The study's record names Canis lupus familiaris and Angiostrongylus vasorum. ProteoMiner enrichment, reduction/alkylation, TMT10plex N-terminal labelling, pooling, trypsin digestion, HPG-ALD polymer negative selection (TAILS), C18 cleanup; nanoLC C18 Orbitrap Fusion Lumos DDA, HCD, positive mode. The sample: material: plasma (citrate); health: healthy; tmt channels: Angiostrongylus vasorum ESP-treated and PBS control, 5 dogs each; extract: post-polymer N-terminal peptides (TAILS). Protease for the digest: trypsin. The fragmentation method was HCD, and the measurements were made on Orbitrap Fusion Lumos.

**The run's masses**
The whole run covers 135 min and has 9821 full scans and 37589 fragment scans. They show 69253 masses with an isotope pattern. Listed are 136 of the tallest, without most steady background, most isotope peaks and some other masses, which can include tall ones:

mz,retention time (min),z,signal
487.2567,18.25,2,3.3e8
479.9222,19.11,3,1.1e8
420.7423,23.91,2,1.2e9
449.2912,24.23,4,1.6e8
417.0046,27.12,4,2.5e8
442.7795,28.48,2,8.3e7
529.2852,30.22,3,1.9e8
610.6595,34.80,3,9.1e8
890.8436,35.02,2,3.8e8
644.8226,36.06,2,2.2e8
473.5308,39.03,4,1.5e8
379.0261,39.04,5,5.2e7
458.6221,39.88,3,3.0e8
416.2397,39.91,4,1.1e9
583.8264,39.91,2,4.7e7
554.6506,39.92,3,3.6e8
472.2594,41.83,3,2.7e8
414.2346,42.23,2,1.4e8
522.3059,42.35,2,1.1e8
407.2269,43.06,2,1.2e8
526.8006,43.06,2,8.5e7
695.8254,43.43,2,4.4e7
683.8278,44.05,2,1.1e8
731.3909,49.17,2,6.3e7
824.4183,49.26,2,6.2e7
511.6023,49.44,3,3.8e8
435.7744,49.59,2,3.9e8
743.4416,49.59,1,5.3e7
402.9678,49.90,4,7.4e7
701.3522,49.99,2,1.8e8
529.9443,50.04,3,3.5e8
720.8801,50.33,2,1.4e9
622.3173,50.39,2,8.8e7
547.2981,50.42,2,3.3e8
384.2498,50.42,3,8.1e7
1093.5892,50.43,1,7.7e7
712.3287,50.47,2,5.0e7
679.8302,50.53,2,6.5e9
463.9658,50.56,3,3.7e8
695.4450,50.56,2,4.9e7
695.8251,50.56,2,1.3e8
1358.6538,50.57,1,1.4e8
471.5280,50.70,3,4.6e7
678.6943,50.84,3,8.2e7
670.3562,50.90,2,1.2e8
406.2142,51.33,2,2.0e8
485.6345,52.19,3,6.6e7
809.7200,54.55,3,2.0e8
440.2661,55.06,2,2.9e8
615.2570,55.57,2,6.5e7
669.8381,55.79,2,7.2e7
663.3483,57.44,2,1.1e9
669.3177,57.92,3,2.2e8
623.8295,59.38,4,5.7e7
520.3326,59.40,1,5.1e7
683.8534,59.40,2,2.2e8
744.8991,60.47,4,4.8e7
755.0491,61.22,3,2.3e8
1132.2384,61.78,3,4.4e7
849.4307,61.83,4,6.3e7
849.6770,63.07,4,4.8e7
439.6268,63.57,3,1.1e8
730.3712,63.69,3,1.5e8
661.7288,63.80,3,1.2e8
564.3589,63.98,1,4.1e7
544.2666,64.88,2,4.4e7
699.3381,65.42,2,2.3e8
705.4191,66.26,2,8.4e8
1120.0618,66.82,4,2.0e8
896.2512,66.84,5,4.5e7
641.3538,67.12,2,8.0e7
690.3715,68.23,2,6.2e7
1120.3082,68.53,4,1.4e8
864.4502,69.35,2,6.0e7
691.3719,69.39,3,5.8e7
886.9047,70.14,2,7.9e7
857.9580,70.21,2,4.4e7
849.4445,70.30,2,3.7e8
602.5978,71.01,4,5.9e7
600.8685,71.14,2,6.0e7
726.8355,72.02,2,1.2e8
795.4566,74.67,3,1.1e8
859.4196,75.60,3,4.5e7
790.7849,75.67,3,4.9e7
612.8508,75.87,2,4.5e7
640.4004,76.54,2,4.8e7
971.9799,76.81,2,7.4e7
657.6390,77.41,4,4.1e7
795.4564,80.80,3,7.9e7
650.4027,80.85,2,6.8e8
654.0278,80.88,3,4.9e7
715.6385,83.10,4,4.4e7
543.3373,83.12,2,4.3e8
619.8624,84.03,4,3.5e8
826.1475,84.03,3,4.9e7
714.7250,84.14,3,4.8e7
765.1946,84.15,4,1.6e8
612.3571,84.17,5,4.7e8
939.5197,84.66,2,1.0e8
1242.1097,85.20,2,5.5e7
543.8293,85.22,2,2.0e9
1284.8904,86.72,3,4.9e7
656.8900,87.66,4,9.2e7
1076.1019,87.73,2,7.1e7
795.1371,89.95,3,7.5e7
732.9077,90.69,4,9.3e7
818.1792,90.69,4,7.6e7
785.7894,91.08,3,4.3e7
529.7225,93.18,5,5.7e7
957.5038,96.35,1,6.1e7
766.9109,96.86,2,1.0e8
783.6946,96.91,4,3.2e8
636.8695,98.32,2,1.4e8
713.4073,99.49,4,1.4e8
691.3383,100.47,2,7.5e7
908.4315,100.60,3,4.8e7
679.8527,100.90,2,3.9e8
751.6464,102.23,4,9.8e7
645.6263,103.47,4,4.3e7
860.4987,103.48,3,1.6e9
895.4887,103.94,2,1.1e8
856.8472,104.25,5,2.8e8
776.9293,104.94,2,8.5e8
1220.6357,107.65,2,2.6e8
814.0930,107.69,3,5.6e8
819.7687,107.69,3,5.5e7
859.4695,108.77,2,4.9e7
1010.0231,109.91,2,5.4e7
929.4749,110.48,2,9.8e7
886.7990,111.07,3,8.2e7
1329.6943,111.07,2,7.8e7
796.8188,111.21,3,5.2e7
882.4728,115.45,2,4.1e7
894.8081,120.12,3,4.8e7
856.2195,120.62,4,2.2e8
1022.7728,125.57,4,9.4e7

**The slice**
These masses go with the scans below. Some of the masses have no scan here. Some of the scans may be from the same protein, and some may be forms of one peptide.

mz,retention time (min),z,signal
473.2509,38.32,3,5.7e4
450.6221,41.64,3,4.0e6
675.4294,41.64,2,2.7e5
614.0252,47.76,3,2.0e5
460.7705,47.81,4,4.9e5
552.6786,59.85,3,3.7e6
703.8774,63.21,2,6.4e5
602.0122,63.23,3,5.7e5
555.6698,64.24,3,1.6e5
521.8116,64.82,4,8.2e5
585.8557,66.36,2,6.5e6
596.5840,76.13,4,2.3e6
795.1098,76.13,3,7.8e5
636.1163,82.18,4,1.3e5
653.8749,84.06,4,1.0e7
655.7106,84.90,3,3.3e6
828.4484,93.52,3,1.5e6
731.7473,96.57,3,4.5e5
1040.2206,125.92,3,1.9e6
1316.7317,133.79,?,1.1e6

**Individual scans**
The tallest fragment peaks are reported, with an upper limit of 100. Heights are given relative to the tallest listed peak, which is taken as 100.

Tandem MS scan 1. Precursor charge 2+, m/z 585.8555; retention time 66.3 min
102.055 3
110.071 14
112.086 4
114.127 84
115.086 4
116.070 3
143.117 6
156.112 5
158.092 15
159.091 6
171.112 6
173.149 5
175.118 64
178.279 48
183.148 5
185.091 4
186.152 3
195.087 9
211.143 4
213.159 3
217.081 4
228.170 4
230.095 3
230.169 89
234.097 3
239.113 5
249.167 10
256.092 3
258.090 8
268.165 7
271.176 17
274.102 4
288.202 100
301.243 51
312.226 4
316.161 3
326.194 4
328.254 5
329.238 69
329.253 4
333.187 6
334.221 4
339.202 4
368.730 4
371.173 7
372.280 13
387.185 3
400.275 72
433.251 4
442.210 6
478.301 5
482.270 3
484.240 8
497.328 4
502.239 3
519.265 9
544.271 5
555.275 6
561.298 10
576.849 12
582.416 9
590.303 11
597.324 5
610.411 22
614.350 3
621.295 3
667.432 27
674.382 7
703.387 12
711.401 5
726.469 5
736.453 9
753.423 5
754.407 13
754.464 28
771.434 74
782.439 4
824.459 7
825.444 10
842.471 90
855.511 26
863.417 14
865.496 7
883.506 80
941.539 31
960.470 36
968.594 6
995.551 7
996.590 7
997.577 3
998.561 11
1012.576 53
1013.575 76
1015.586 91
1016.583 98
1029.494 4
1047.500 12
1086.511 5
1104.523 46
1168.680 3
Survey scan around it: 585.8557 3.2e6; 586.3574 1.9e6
Top candidate: [+229.1629]-VAPLGSELR [almost certain]
From: Apolipoprotein A-I (APOA1, P02648, Canis lupus)
Annotation: 175.118 = y1, 288.202 = y2, 561.298 = y5, 674.382 = y6, 771.434 = y7, 842.471 = y8, 329.238 = b1, 400.275 = b2, 497.328 = b3, 610.411 = b4, 667.432 = b5, 754.464 = b6, 883.506 = b7, 996.590 = b8, 158.092 = y1-17, 271.176 = y2-17, 544.271 = y5-17, 753.423 = y7-18, 754.407 = y7-17, 824.459 = y8-18, 825.444 = y8-17, 736.453 = b6-18, 865.496 = b7-18, 301.243 = a1, 372.280 = a2, 582.416 = a4, 726.469 = a6, 855.511 = a7, 968.594 = a8, 576.849 = precursor-18^2+, 143.117 = internal LG-28, 171.112 = internal LG, 183.148 = internal PL-28, 211.143 = internal PL, 217.081 = internal SE, 256.092 = internal GSE-18, 268.165 = internal PLG, 274.102 = internal GSE, 339.202 = internal APLG, 387.185 = internal LGSE, 484.240 = internal PLGSE, 597.324 = internal PLGSEL, 102.055 = imm E, 112.086 = imm R-17, 230.169 = intact tag

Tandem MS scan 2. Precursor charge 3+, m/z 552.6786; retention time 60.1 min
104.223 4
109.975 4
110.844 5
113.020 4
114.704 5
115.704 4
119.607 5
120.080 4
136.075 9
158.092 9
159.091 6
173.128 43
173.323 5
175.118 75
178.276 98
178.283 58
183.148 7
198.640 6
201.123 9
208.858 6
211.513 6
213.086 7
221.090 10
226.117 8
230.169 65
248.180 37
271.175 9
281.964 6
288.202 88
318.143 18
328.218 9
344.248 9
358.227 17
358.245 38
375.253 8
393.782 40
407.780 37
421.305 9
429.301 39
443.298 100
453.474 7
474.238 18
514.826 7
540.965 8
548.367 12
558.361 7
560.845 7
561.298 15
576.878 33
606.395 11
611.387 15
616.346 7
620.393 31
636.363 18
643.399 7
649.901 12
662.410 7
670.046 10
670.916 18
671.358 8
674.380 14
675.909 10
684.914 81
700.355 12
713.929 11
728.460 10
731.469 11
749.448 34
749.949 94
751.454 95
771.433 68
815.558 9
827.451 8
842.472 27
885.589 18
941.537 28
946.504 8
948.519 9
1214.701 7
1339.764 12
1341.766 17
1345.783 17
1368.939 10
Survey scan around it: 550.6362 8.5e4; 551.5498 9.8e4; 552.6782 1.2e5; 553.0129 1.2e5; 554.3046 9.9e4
Compared with scan 1, this peptide measures about 485.32 Da heavier. The peaks in common include that scan's y1, y2, y5, y6, y7 and y8. Shifted by that mass: that scan's b2 to 885.589 (b4 here).
Top candidate: [+229.1629]-QK[+229.1629]VAPLGSELR [almost certain]
From: Apolipoprotein A-I (APOA1, P02648, Canis lupus)
Annotation: 175.118 = y1, 288.202 = y2, 561.298 = y5, 674.380 = y6, 771.433 = y7, 842.472 = y8, 941.537 = y9, 649.901 = y10^2+, 358.227 = b1, 358.245 = b2^2+, 407.780 = b3^2+, 885.589 = b4, 443.298 = b4^2+, 548.367 = b6^2+, 576.878 = b7^2+, 620.393 = b8^2+, 684.914 = b9^2+, 158.092 = y1-17, 271.175 = y2-17, 611.387 = b8-18^2+, 675.909 = b9-18^2+, 230.169 = intact tag

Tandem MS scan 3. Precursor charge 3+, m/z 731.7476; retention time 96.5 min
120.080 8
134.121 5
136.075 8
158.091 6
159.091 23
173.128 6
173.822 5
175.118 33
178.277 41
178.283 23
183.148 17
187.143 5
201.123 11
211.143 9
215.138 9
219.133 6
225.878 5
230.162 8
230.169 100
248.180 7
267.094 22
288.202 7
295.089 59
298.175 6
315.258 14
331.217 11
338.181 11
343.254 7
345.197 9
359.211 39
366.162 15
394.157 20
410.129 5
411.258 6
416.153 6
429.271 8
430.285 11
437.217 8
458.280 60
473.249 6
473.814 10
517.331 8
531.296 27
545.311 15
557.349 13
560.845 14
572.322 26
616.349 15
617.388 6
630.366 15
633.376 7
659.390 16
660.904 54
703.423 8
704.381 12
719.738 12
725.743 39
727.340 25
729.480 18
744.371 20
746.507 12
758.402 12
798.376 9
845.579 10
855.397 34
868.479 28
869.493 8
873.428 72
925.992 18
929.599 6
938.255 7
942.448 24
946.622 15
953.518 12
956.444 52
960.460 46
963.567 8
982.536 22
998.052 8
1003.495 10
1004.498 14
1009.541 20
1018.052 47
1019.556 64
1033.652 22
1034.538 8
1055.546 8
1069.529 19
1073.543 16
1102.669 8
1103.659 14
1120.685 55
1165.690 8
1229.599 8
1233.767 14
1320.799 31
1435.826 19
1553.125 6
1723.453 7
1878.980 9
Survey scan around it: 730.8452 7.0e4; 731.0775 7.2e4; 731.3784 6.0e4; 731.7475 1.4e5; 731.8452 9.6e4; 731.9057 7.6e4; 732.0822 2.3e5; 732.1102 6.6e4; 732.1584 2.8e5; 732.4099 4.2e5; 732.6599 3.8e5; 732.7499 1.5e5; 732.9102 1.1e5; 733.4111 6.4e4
Top candidate: [+229.1629]-LDNWDSLSSTVTK[+229.1629]LR [almost certain]
From: Apolipoprotein A-I (APOA1, P02648, Canis lupus)
Annotation: 175.118 = y1, 288.202 = y2, 746.507 = y4, 845.579 = y5, 946.622 = y6, 473.814 = y6^2+, 1033.652 = y7, 517.331 = y7^2+, 1120.685 = y8, 560.845 = y8^2+, 1233.767 = y9, 617.388 = y9^2+, 1320.799 = y10, 660.904 = y10^2+, 1435.826 = y11, 868.479 = y13^2+, 925.992 = y14^2+, 343.254 = b1, 458.280 = b2, 572.322 = b3, 758.402 = b4, 873.428 = b5, 960.460 = b6, 1073.543 = b7, 953.518 = b13^2+, 158.091 = y1-17, 729.480 = y4-17, 929.599 = y6-17, 1102.669 = y8-18, 1103.659 = y8-17, 942.448 = b6-18, 1229.599 = b9-18, 315.258 = a1, 430.285 = a2, 725.743 = precursor-18^3+, 173.128 = internal SL-28, 201.123 = internal SL, 416.153 = internal DNW, 159.091 = imm W, 230.169 = intact tag

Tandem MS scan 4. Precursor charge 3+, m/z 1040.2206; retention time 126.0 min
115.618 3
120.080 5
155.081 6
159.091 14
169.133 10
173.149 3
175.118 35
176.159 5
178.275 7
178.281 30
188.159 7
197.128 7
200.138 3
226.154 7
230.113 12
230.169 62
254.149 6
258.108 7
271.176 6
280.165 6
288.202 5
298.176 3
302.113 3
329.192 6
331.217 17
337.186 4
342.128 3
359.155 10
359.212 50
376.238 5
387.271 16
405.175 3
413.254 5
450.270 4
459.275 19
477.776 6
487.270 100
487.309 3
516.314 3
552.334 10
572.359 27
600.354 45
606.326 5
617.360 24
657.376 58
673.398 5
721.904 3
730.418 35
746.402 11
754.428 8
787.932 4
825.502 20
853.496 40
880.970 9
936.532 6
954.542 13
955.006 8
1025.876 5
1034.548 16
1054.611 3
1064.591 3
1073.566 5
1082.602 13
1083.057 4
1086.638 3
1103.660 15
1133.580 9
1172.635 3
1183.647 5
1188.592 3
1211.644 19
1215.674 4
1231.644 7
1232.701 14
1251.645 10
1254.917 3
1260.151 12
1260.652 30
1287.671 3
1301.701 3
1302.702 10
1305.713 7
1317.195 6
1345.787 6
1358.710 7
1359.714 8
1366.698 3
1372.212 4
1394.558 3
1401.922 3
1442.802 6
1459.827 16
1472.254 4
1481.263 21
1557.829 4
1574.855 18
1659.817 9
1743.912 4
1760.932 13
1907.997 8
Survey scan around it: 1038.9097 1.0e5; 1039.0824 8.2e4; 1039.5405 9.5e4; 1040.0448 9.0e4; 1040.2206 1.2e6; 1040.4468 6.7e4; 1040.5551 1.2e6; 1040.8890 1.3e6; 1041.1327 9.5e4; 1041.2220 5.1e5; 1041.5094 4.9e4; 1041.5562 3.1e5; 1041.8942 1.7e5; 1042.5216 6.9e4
Top candidate: [+229.1629]-EQIGPVTQEFWDNLEK[+229.1629]ETEVLR [almost certain]
From: Apolipoprotein A-I (APOA1, P02648, Canis lupus)
Annotation: 175.118 = y1, 288.202 = y2, 387.271 = y3, 516.314 = y4, 617.360 = y5, 746.402 = y6, 1103.660 = y7, 552.334 = y7^2+, 1232.701 = y8, 1345.787 = y9, 673.398 = y9^2+, 1459.827 = y10, 730.418 = y10^2+, 1574.855 = y11, 787.932 = y11^2+, 1760.932 = y12, 880.970 = y12^2+, 1907.997 = y13, 1083.057 = y15^2+, 1133.580 = y16^2+, 1231.644 = y18^2+, 1260.151 = y19^2+, 359.212 = b1, 487.270 = b2, 600.354 = b3, 657.376 = b4, 754.428 = b5, 853.496 = b6, 954.542 = b7, 1082.602 = b8, 1211.644 = b9, 1358.710 = b10, 1659.817 = b12, 1251.645 = b17^2+, 1366.698 = b19^2+, 271.176 = y2-17, 1086.638 = y7-17, 1215.674 = y8-17, 1442.802 = y10-17, 721.904 = y10-17^2+, 1557.829 = y11-17, 1743.912 = y12-17, 1372.212 = y21-17^2+, 936.532 = b7-18, 1064.591 = b8-18, 331.217 = a1, 459.275 = a2, 572.359 = a3, 825.502 = a6, 1054.611 = a8, 1183.647 = a9, 1034.548 = precursor-17^3+, 155.081 = internal GP, 169.133 = internal PV-28, 197.128 = internal PV, 230.113 = internal TQ, 254.149 = internal GPV, 258.108 = internal QE, 280.165 = internal PVT-18, 298.176 = internal PVT, 302.113 = internal WD, 359.155 = internal TQE, 405.175 = internal QEF, 487.309 = internal EK[+229.1629], 120.080 = imm F, 159.091 = imm W, 230.169 = intact tag, 1260.652 = y19^2+ isotope, 1359.714 = b10 isotope

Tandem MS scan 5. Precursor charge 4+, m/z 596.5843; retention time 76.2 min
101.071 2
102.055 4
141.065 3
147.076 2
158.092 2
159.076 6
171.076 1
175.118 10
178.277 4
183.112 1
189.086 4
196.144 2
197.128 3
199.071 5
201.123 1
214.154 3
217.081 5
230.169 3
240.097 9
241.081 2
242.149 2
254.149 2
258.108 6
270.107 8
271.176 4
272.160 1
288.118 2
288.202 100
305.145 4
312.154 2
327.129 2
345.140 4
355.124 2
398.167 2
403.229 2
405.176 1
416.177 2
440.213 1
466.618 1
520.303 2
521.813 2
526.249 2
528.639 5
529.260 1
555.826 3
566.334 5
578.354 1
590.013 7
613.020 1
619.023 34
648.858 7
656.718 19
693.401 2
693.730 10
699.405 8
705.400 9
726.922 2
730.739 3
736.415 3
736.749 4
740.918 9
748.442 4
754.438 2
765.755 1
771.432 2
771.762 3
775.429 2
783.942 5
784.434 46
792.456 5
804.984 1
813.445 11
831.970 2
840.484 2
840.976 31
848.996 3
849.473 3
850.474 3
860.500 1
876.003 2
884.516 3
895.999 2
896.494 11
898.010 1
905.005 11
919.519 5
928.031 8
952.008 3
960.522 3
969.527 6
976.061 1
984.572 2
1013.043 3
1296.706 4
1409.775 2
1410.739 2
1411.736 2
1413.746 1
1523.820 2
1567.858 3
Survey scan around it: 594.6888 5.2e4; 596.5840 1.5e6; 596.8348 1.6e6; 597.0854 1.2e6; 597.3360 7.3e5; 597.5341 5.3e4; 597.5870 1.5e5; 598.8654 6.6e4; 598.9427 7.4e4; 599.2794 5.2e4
Top candidate: ASEQLSALGEK[+229.1629]ARPALEDLR [almost certain]
From: Apolipoprotein A-I (APOA1, P02648, Canis lupus)
Annotation: 175.118 = y1, 288.202 = y2, 403.229 = y3, 813.445 = y7, 466.618 = y10^3+, 792.456 = y12^2+, 528.639 = y12^3+, 848.996 = y13^2+, 566.334 = y13^3+, 884.516 = y14^2+, 590.013 = y14^3+, 928.031 = y15^2+, 619.023 = y15^3+, 984.572 = y16^2+, 656.718 = y16^3+, 699.405 = y17^3+, 771.432 = y19^3+, 159.076 = b2, 288.118 = b3, 416.177 = b4, 529.260 = b5, 158.092 = y1-17, 271.176 = y2-17, 783.942 = y12-17^2+, 840.484 = y13-17^2+, 876.003 = y14-17^2+, 919.519 = y15-17^2+, 976.061 = y16-17^2+, 141.065 = b2-18, 270.107 = b3-18, 398.167 = b4-18, 183.112 = internal LS-18, 189.086 = internal SE-28, 199.071 = internal SE-18, 201.123 = internal LS, 214.154 = internal QL-28, 217.081 = internal SE, 240.097 = internal EQ-18, 242.149 = internal QL, 254.149 = internal LSA-18, 258.108 = internal EQ, 272.160 = internal LSA, 327.129 = internal SEQ-18, 345.140 = internal SEQ, 526.249 = internal PALED, 101.071 = imm Q, 102.055 = imm E, 230.169 = intact tag, 771.762 = y19^3+ isotope

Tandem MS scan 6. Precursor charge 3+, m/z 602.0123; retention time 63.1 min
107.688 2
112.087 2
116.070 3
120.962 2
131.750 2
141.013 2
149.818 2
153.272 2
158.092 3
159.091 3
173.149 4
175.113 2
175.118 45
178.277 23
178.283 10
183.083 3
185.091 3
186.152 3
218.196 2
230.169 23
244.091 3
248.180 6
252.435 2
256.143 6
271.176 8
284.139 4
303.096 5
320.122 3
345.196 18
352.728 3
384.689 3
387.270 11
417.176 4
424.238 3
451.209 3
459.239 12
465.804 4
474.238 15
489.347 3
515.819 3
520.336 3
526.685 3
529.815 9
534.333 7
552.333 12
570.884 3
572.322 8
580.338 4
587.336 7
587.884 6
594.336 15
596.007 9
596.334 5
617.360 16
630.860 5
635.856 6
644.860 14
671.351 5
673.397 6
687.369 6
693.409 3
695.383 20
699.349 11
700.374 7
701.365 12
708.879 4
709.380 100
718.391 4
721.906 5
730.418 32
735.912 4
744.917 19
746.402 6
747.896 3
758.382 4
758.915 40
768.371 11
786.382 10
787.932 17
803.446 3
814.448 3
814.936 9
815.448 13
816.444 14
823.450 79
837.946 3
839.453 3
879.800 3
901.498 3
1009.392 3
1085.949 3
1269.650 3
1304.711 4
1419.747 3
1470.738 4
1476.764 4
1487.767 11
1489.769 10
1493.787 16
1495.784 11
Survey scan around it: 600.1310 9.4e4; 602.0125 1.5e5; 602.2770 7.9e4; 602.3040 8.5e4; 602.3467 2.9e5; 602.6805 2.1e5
Compared with scan 4, this peptide measures about 1314.62 Da lighter. The peaks in common include that scan's y1, y3, y5, y6, y7^2+, y9^2+ and y10^2+. Moved by the same mass, divided by the ion's charge: that scan's b12 to 345.196 (b1 here), b17^2+ to 594.336 (b6^2+ here), b19^2+ to 709.380 (b8^2+ here).
Top candidate: [+229.1629]-DNLEK[+229.1629]ETEVLR [almost certain]
From: Apolipoprotein A-I (APOA1, P02648, Canis lupus)
Annotation: 175.118 = y1, 387.270 = y3, 617.360 = y5, 746.402 = y6, 552.333 = y7^2+, 673.397 = y9^2+, 730.418 = y10^2+, 345.196 = b1, 459.239 = b2, 572.322 = b3, 701.365 = b4, 529.815 = b5^2+, 594.336 = b6^2+, 644.860 = b7^2+, 709.380 = b8^2+, 758.915 = b9^2+, 158.092 = y1-17, 271.176 = y2-17, 721.906 = y10-17^2+, 635.856 = b7-18^2+, 700.374 = b8-18^2+, 596.007 = precursor-18^3+, 596.334 = precursor-17^3+, 112.087 = imm R-17, 230.169 = intact tag

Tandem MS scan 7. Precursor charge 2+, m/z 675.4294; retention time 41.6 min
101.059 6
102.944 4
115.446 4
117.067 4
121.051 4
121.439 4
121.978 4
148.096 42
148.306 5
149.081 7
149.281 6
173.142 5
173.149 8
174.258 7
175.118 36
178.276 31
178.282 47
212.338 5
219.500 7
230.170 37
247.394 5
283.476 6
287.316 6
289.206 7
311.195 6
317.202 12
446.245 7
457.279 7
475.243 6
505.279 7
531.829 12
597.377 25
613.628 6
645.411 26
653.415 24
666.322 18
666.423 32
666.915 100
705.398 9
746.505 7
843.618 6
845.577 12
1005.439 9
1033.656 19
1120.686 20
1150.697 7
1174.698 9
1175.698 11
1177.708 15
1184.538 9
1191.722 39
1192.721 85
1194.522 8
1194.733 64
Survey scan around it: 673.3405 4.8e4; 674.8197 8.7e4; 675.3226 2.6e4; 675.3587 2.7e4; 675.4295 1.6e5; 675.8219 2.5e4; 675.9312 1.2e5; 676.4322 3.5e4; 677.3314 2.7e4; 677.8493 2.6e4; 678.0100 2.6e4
Against scan 3, the neutral mass is about 843.38 Da lighter. The peaks in common include that scan's y1, y4, y5 and y7. Moved by the same mass, divided by the ion's charge: that scan's b13^2+ to 531.829 (b6^2+ here).
Top candidate: [+229.1629]-SSTVTK[+229.1629]LR [almost certain]
From: Apolipoprotein A-I (APOA1, P02648, Canis lupus)
Annotation: 175.118 = y1, 746.505 = y4, 845.577 = y5, 1033.656 = y7, 317.202 = b1, 505.279 = b3, 705.398 = b5, 531.829 = b6^2+, 289.206 = a1, 666.423 = precursor-18^2+, 666.915 = precursor-17^2+, 230.170 = intact tag

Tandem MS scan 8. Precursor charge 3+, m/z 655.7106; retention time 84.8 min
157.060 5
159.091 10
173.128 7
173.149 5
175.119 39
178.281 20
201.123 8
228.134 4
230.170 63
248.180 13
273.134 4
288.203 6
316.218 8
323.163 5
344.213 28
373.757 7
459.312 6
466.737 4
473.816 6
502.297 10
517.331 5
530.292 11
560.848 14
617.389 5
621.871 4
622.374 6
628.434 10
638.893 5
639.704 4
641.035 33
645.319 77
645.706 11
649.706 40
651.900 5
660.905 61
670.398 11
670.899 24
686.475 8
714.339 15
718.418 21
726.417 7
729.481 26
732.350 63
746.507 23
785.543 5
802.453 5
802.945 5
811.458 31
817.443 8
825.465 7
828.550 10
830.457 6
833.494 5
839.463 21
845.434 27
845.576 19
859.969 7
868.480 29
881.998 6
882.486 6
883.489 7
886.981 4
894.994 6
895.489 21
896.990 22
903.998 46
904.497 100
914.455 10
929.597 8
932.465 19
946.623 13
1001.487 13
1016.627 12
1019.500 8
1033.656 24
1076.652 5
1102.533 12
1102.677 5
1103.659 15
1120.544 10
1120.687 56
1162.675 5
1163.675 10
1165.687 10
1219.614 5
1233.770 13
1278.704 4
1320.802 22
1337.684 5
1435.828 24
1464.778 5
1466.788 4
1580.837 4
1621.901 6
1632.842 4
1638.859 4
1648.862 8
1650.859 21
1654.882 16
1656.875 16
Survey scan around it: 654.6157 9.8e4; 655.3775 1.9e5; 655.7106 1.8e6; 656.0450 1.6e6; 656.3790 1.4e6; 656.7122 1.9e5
Against scan 3, this peptide measures about 228.11 Da lighter. Shared peaks include scan 3's y7^2+, y8, y8^2+, y9, y9^2+, y10, y10^2+ and y11. Shifted by that mass: scan 3's b3 to 344.213 (b1 here), b4 to 530.292 (b2 here), b5 to 645.319 (b3 here), b6 to 732.350 (b4 here), b7 to 845.434 (b5 here).
Top candidate: [+229.1629]-NWDSLSSTVTK[+229.1629]LR [almost certain]
From: Apolipoprotein A-I (APOA1, P02648, Canis lupus)
Annotation: 175.119 = y1, 288.203 = y2, 746.507 = y4, 373.757 = y4^2+, 845.576 = y5, 946.623 = y6, 473.816 = y6^2+, 1033.656 = y7, 517.331 = y7^2+, 1120.687 = y8, 560.848 = y8^2+, 1233.770 = y9, 617.389 = y9^2+, 1320.802 = y10, 660.905 = y10^2+, 1435.828 = y11, 718.418 = y11^2+, 1621.901 = y12, 811.458 = y12^2+, 344.213 = b1, 530.292 = b2, 645.319 = b3, 732.350 = b4, 845.434 = b5, 932.465 = b6, 1019.500 = b7, 1120.544 = b8, 1219.614 = b9, 839.463 = b11^2+, 628.434 = y3-17, 729.481 = y4-17, 828.550 = y5-17, 929.597 = y6-17, 1016.627 = y7-17, 1102.677 = y8-18, 1103.659 = y8-17, 651.900 = y10-18^2+, 802.453 = y12-18^2+, 802.945 = y12-17^2+, 714.339 = b4-18, 914.455 = b6-18, 1001.487 = b7-18, 1102.533 = b8-18, 830.457 = b11-18^2+, 316.218 = a1, 502.297 = a2, 817.443 = a5, 649.706 = precursor-18^3+, 173.128 = internal SL-28, 201.123 = internal SL, 459.312 = internal TK[+229.1629], 159.091 = imm W, 230.170 = intact tag

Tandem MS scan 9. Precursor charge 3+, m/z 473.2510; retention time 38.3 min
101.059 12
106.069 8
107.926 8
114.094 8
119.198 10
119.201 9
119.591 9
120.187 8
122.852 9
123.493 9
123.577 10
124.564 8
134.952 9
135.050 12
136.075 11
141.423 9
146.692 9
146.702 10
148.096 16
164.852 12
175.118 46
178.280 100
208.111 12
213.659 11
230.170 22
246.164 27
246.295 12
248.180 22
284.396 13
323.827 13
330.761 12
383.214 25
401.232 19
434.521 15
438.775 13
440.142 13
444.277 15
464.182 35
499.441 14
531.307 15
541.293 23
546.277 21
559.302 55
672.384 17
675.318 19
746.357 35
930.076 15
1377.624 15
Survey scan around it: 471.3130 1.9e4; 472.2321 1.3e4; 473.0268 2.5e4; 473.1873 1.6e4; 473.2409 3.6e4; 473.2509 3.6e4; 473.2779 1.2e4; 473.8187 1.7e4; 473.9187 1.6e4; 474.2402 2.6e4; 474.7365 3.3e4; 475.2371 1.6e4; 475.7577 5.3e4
Top candidate: [+229.1629]-GGGASLAEYHAR [almost certain]
From: Apolipoprotein A-I (APOA1, P02648, Canis lupus)
Annotation: 175.118 = y1, 383.214 = y3, 546.277 = y4, 675.318 = y5, 746.357 = y6, 401.232 = b3, 559.302 = b5, 672.384 = b6, 541.293 = b5-18, 531.307 = a5, 136.075 = imm Y, 230.170 = intact tag

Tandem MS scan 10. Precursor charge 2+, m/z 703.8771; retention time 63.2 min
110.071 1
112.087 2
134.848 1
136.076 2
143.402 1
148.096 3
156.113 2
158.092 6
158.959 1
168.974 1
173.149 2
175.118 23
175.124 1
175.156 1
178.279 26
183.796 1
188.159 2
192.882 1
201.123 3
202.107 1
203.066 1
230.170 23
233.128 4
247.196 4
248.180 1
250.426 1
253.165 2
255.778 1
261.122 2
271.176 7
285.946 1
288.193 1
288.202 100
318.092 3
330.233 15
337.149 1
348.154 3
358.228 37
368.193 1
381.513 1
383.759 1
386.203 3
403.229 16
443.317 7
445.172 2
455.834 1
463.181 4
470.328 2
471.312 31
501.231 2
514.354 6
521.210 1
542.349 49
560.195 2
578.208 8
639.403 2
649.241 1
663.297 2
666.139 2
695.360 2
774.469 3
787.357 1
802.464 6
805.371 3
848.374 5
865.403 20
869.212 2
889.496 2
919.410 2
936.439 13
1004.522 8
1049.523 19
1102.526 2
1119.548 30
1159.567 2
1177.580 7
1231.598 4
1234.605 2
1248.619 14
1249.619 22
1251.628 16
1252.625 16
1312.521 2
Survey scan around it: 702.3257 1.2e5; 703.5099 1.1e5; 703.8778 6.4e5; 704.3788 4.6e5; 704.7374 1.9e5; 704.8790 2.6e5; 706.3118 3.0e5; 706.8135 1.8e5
Top candidate: [+229.1629]-QLAPYSDDLR [almost certain]
From: Apolipoprotein A-I (APOA1, P02648, Canis lupus)
Annotation: 175.118 = y1, 288.202 = y2, 403.229 = y3, 865.403 = y7, 936.439 = y8, 1049.523 = y9, 358.228 = b1, 471.312 = b2, 542.349 = b3, 639.403 = b4, 802.464 = b5, 889.496 = b6, 1004.522 = b7, 1119.548 = b8, 158.092 = y1-17, 271.176 = y2-17, 386.203 = y3-17, 501.231 = y4-17, 848.374 = y7-17, 919.410 = y8-17, 1102.526 = b8-17, 330.233 = a1, 443.317 = a2, 514.354 = a3, 774.469 = a5, 695.360 = precursor-17^2+, 203.066 = internal SD, 233.128 = internal PY-28, 261.122 = internal PY, 318.092 = internal SDD, 348.154 = internal PYS, 463.181 = internal PYSD, 578.208 = internal PYSDD, 112.087 = imm R-17, 136.076 = imm Y, 230.170 = intact tag

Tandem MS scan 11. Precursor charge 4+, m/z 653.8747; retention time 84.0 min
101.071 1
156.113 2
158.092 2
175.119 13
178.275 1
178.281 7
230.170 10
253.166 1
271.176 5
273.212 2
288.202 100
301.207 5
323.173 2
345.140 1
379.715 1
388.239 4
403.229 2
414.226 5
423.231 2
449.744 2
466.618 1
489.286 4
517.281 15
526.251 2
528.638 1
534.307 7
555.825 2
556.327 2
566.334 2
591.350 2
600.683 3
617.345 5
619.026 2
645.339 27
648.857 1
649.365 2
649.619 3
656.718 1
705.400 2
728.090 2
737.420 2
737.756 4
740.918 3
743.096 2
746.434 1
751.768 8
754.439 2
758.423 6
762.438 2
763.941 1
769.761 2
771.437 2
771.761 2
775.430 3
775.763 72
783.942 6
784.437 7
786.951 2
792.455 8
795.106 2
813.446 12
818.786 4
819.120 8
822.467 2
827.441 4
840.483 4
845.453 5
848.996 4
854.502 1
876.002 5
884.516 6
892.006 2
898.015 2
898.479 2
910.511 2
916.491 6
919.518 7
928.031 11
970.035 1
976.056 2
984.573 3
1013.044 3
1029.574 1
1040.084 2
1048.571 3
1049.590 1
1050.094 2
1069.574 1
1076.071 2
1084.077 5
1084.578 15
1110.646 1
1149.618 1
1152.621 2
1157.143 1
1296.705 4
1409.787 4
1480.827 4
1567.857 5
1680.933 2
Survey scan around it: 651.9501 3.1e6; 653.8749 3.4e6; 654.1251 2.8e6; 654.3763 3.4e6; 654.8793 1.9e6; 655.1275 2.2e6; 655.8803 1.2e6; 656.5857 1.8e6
Relative to scan 5, this peptide measures about 229.16 Da heavier. Recurring here: that scan's y10^3+, y12^2+, y12^3+, y13^2+, y13^3+, y14^2+, y15^2+ and y15^3+. Moved by the same mass: scan 5's b2 to 388.239, b3 to 517.281, b4 to 645.339, b5 to 758.423.
Top candidate: [+229.1629]-ASEQLSALGEK[+229.1629]ARPALEDLR [almost certain]
From: Apolipoprotein A-I (APOA1, P02648, Canis lupus)
Annotation: 175.119 = y1, 288.202 = y2, 403.229 = y3, 813.446 = y7, 466.618 = y10^3+, 763.941 = y11^2+, 792.455 = y12^2+, 528.638 = y12^3+, 848.996 = y13^2+, 566.334 = y13^3+, 884.516 = y14^2+, 928.031 = y15^2+, 619.026 = y15^3+, 301.207 = b1, 388.239 = b2, 517.281 = b3, 645.339 = b4, 758.423 = b5, 845.453 = b6, 916.491 = b7, 1029.574 = b8, 786.951 = b11^2+, 822.467 = b12^2+, 600.683 = b13^3+, 984.573 = b15^2+, 656.718 = b15^3+, 737.420 = b17^3+, 775.763 = b18^3+, 158.092 = y1-17, 271.176 = y2-17, 783.942 = y12-17^2+, 840.483 = y13-17^2+, 876.002 = y14-17^2+, 919.518 = y15-17^2+, 1040.084 = y17-17^2+, 827.441 = b6-18, 898.479 = b7-18, 1069.574 = b9-17, 892.006 = b13-17^2+, 976.056 = b15-17^2+, 273.212 = a1, 489.286 = a3, 617.345 = a4, 649.365 = precursor-18^4+, 649.619 = precursor-17^4+, 345.140 = internal SEQ, 526.251 = internal PALED, 101.071 = imm Q, 230.170 = intact tag, 737.756 = b17^3+ isotope, 784.437 = y12-17^2+ isotope

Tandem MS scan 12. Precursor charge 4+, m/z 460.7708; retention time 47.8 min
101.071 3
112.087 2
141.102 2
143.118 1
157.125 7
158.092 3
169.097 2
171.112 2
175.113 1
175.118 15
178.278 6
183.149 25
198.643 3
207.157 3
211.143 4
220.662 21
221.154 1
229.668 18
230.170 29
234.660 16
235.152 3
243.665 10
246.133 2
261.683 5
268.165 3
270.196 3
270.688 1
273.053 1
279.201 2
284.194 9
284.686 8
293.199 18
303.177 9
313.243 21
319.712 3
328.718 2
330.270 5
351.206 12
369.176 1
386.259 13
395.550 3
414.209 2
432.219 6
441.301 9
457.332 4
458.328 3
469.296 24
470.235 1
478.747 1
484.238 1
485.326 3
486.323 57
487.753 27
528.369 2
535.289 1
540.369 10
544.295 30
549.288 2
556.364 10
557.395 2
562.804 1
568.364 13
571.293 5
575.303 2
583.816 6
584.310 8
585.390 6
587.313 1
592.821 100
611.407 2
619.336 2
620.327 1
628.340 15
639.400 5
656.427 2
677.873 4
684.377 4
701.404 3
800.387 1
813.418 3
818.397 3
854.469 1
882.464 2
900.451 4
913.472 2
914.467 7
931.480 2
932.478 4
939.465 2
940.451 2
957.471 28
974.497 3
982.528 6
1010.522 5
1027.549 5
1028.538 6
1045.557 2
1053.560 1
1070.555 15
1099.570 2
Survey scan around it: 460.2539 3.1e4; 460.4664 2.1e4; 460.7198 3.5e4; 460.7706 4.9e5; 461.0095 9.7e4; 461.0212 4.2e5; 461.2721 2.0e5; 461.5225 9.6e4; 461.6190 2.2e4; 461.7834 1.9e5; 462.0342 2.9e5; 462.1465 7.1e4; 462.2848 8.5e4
Top candidate: QK[+229.1629]VAPLGSELREGAR [almost certain]
From: Apolipoprotein A-I (APOA1, P02648, Canis lupus)
Annotation: 175.118 = y1, 303.177 = y3, 432.219 = y4, 701.404 = y6, 351.206 = y6^2+, 974.497 = y9, 487.753 = y9^2+, 544.295 = y10^2+, 592.821 = y11^2+, 395.550 = y11^3+, 628.340 = y12^2+, 677.873 = y13^2+, 486.323 = b2, 243.665 = b2^2+, 585.390 = b3, 293.199 = b3^2+, 656.427 = b4, 328.718 = b4^2+, 158.092 = y1-17, 414.209 = y4-18, 571.293 = y5-17, 684.377 = y6-17, 813.418 = y7-17, 900.451 = y8-17, 957.471 = y9-17, 478.747 = y9-18^2+, 1070.555 = y10-17, 535.289 = y10-18^2+, 583.816 = y11-18^2+, 584.310 = y11-17^2+, 619.336 = y12-18^2+, 469.296 = b2-17, 234.660 = b2-18^2+, 235.152 = b2-17^2+, 568.364 = b3-17, 284.194 = b3-18^2+, 284.686 = b3-17^2+, 639.400 = b4-17, 319.712 = b4-18^2+, 101.071 = a1, 458.328 = a2, 557.395 = a3, 141.102 = internal AP-28, 143.118 = internal VA-28, 169.097 = internal AP, 171.112 = internal VA, 183.149 = internal PL-28, 211.143 = internal PL, 268.165 = internal VAP, 457.332 = internal K[+229.1629]V, 484.238 = internal PLGSE, 528.369 = internal K[+229.1629]VA, 112.087 = imm R-17, 230.170 = intact tag

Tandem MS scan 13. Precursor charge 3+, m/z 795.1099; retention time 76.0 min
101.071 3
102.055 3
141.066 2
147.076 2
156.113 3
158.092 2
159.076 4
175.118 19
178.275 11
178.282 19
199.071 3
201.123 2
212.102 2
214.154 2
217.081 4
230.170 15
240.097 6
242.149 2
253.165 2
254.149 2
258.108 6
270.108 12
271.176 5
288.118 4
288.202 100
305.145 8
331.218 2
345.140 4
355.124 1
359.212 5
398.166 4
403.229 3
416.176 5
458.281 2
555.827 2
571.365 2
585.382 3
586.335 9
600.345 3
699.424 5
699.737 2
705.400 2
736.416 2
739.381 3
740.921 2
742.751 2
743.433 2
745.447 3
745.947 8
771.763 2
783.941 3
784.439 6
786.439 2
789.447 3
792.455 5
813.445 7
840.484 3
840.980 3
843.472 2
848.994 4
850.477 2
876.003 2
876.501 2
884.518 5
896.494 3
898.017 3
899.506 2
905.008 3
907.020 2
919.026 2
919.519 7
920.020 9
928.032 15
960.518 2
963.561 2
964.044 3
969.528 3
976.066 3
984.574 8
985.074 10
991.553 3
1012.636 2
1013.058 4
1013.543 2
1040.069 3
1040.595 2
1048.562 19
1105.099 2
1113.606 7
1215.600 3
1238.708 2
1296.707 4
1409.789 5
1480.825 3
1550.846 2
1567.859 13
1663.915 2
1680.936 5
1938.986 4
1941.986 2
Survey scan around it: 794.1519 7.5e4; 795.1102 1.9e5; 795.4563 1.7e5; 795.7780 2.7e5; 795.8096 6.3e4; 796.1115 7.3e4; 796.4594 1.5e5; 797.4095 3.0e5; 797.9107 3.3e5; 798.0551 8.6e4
Same neutral mass as scan 5, in a different charge state and at about the same time. The peaks in common include scan 5's y2, y3, y7, y12^2+, y13^2+, y14^2+, y15^2+ and y16^2+.
Top candidate: ASEQLSALGEK[+229.1629]ARPALEDLR [almost certain]
From: Apolipoprotein A-I (APOA1, P02648, Canis lupus)
Annotation: 175.118 = y1, 288.202 = y2, 403.229 = y3, 813.445 = y7, 699.424 = y10^2+, 792.455 = y12^2+, 848.994 = y13^2+, 884.518 = y14^2+, 928.032 = y15^2+, 984.574 = y16^2+, 159.076 = b2, 288.118 = b3, 416.176 = b4, 1048.562 = b18^2+, 1105.099 = b19^2+, 158.092 = y1-17, 271.176 = y2-17, 783.941 = y12-17^2+, 840.484 = y13-17^2+, 876.003 = y14-17^2+, 919.026 = y15-18^2+, 919.519 = y15-17^2+, 976.066 = y16-17^2+, 141.066 = b2-18, 270.108 = b3-18, 398.166 = b4-18, 199.071 = internal SE-18, 201.123 = internal LS, 214.154 = internal QL-28, 217.081 = internal SE, 240.097 = internal EQ-18, 242.149 = internal QL, 258.108 = internal EQ, 345.140 = internal SEQ, 101.071 = imm Q, 102.055 = imm E, 230.170 = intact tag, 840.980 = y13-17^2+ isotope, 876.501 = y14-17^2+ isotope, 920.020 = y15-17^2+ isotope, 985.074 = y16^2+ isotope

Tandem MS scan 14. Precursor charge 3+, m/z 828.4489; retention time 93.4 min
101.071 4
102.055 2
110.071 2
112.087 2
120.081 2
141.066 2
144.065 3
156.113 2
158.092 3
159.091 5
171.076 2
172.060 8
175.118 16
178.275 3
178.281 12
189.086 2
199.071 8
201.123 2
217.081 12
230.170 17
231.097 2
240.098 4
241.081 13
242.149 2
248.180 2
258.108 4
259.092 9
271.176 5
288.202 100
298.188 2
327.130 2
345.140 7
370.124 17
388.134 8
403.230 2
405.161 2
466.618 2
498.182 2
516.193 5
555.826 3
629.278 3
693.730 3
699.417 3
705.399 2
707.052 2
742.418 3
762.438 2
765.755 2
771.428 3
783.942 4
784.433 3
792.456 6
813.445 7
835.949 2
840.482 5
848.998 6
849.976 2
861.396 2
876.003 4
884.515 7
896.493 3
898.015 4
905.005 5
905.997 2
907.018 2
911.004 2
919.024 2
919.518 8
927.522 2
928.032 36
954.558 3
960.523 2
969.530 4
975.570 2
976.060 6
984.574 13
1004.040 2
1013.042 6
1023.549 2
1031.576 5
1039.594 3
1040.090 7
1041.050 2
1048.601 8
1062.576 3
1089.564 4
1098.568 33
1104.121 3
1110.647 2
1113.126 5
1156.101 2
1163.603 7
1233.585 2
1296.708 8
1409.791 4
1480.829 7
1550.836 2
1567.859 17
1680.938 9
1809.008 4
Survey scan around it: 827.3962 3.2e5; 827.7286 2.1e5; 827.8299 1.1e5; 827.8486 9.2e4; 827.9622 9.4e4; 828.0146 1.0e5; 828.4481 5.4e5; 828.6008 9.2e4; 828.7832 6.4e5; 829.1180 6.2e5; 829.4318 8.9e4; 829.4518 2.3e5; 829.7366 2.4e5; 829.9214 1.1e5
Top candidate: no confident match

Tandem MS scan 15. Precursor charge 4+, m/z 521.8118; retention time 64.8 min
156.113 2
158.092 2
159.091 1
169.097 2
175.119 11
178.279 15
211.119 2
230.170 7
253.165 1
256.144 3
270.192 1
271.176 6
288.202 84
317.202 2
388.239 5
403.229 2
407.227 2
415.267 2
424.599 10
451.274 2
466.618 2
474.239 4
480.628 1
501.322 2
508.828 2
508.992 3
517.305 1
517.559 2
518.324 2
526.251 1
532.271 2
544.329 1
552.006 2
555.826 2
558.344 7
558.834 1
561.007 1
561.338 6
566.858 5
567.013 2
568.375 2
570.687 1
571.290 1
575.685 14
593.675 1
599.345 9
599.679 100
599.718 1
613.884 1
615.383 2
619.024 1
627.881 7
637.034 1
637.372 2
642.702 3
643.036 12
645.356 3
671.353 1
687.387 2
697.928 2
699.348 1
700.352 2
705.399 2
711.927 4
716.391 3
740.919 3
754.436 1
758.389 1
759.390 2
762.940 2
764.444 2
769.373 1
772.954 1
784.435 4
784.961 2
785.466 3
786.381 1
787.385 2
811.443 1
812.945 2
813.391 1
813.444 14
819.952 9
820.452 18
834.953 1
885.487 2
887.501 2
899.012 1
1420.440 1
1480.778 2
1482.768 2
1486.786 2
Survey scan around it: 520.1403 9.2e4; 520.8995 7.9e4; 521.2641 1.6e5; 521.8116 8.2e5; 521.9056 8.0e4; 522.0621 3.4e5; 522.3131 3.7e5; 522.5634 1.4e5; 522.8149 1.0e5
Relative to scan 13, the neutral mass is about 299.09 Da lighter. Recurring here: scan 13's y1, y2, y3 and y7. Shifted by that mass, divided by the ion's charge: that scan's b18^2+ to 899.012 (b13^2+ here).
Top candidate: [+229.1629]-SALGEK[+229.1629]ARPALEDLR [almost certain]
From: Apolipoprotein A-I (APOA1, P02648, Canis lupus)
Annotation: 175.119 = y1, 288.202 = y2, 403.229 = y3, 532.271 = y4, 645.356 = y5, 716.391 = y6, 813.444 = y7, 407.227 = y7^2+, 466.618 = y10^3+, 317.202 = b1, 388.239 = b2, 501.322 = b3, 558.344 = b4, 687.387 = b5, 424.599 = b8^3+, 480.628 = b10^3+, 518.324 = b11^3+, 561.338 = b12^3+, 899.012 = b13^2+, 599.679 = b13^3+, 637.372 = b14^3+, 158.092 = y1-17, 270.192 = y2-18, 271.176 = y2-17, 627.881 = b8-17^2+, 711.927 = b10-17^2+, 517.305 = precursor-18^4+, 517.559 = precursor-17^4+, 169.097 = internal PA, 526.251 = internal PALED, 544.329 = internal GEK[+229.1629], 230.170 = intact tag

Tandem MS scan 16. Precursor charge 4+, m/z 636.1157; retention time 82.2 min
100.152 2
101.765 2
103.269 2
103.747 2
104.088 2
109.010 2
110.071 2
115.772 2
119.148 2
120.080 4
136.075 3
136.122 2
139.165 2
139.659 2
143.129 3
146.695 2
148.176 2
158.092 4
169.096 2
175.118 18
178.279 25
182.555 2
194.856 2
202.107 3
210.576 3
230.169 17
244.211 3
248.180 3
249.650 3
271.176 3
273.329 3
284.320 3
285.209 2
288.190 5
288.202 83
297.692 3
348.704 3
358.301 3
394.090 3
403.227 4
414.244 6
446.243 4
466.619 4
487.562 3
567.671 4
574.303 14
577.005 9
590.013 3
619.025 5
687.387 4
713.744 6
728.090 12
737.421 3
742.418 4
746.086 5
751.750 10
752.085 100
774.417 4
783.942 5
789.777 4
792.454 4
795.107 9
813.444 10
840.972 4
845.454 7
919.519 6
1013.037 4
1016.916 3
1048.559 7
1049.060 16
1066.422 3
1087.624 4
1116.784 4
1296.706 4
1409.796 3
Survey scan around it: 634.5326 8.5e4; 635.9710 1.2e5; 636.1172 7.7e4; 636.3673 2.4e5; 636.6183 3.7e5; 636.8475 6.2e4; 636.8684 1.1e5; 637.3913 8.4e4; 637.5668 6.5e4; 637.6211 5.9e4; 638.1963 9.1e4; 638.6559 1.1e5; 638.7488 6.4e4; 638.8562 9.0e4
Relative to scan 11, this peptide measures about 71.04 Da lighter. The peaks in common include scan 11's y1, y2, y3, y7, y10^3+, y12^2+ and y15^3+. Shifted by that mass: that scan's b3 to 446.243 (b2 here), b4 to 574.303 (b3 here), b5 to 687.387 (b4 here), b6 to 774.417 (b5 here), b7 to 845.454 (b6 here).
Top candidate: [+229.1629]-SEQLSALGEK[+229.1629]ARPALEDLR [almost certain]
From: Apolipoprotein A-I (APOA1, P02648, Canis lupus)
Annotation: 175.118 = y1, 288.202 = y2, 403.227 = y3, 813.444 = y7, 466.619 = y10^3+, 792.454 = y12^2+, 590.013 = y14^3+, 619.025 = y15^3+, 742.418 = y18^3+, 446.243 = b2, 574.303 = b3, 687.387 = b4, 774.417 = b5, 845.454 = b6, 577.005 = b12^3+, 713.744 = b16^3+, 752.085 = b17^3+, 789.777 = b18^3+, 158.092 = y1-17, 271.176 = y2-17, 783.942 = y12-17^2+, 919.519 = y15-17^2+, 169.096 = internal PA, 230.169 = intact tag

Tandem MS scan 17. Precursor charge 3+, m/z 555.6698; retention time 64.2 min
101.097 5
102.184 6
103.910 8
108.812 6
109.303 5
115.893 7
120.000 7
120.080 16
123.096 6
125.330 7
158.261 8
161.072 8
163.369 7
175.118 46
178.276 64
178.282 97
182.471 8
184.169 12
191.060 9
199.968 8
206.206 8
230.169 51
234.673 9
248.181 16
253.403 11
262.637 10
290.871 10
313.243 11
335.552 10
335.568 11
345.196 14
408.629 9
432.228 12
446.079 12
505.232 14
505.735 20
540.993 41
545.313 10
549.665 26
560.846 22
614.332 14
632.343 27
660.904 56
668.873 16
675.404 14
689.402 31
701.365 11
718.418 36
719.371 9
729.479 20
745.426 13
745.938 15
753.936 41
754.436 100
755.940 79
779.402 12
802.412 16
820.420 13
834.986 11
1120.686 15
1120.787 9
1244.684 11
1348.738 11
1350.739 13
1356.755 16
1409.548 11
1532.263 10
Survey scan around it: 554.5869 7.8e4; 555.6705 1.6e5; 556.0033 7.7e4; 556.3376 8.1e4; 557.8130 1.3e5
Compared with scan 8, the neutral mass is about 300.12 Da lighter. Shared peaks include scan 8's y1, y8, y8^2+ and y10^2+. Moved by the same mass: scan 8's b3 to 345.196 (b1 here), b4 to 432.228 (b2 here), b5 to 545.313 (b3 here), b6 to 632.343 (b4 here), b7 to 719.371 (b5 here).
Top candidate: [+229.1629]-DSLSSTVTK[+229.1629]LR [almost certain]
From: Apolipoprotein A-I (APOA1, P02648, Canis lupus)
Annotation: 175.118 = y1, 1120.686 = y8, 560.846 = y8^2+, 660.904 = y10^2+, 345.196 = b1, 432.228 = b2, 545.313 = b3, 632.343 = b4, 719.371 = b5, 820.420 = b6, 689.402 = b9^2+, 745.938 = b10^2+, 729.479 = y4-17, 614.332 = b4-18, 701.365 = b5-18, 802.412 = b6-18, 549.665 = precursor-18^3+, 230.169 = intact tag

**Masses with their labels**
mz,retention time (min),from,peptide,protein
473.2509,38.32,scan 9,[+229.1629]-GGGASLAEYHAR,APOA1
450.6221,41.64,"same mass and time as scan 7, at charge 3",[+229.1629]-SSTVTK[+229.1629]LR,APOA1
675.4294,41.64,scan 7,[+229.1629]-SSTVTK[+229.1629]LR,APOA1
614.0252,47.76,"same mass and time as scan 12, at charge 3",QK[+229.1629]VAPLGSELREGAR,APOA1
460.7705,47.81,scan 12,QK[+229.1629]VAPLGSELREGAR,APOA1
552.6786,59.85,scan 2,[+229.1629]-QK[+229.1629]VAPLGSELR,APOA1
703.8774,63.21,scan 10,[+229.1629]-QLAPYSDDLR,APOA1
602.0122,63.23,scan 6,[+229.1629]-DNLEK[+229.1629]ETEVLR,APOA1
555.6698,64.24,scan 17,[+229.1629]-DSLSSTVTK[+229.1629]LR,APOA1
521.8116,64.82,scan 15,[+229.1629]-SALGEK[+229.1629]ARPALEDLR,APOA1
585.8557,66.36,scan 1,[+229.1629]-VAPLGSELR,APOA1
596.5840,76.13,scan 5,ASEQLSALGEK[+229.1629]ARPALEDLR,APOA1
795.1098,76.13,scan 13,ASEQLSALGEK[+229.1629]ARPALEDLR,APOA1
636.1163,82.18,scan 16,[+229.1629]-SEQLSALGEK[+229.1629]ARPALEDLR,APOA1
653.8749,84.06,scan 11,[+229.1629]-ASEQLSALGEK[+229.1629]ARPALEDLR,APOA1
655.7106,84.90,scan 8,[+229.1629]-NWDSLSSTVTK[+229.1629]LR,APOA1
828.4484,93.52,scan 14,not assigned,-
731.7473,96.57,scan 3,[+229.1629]-LDNWDSLSSTVTK[+229.1629]LR,APOA1
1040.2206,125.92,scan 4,[+229.1629]-EQIGPVTQEFWDNLEK[+229.1629]ETEVLR,APOA1
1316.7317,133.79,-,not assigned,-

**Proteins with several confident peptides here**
- Scans 1, 2, 3, 4, 5, 6, 7, 8, 9, 10, 11, 12, 13, 15, 16 and 17: 14 peptides of Apolipoprotein A-I (APOA1, P02648, Canis lupus). These scans cover residues 70-106, 140-154, 185-194 and 207-238 of its 266 residues.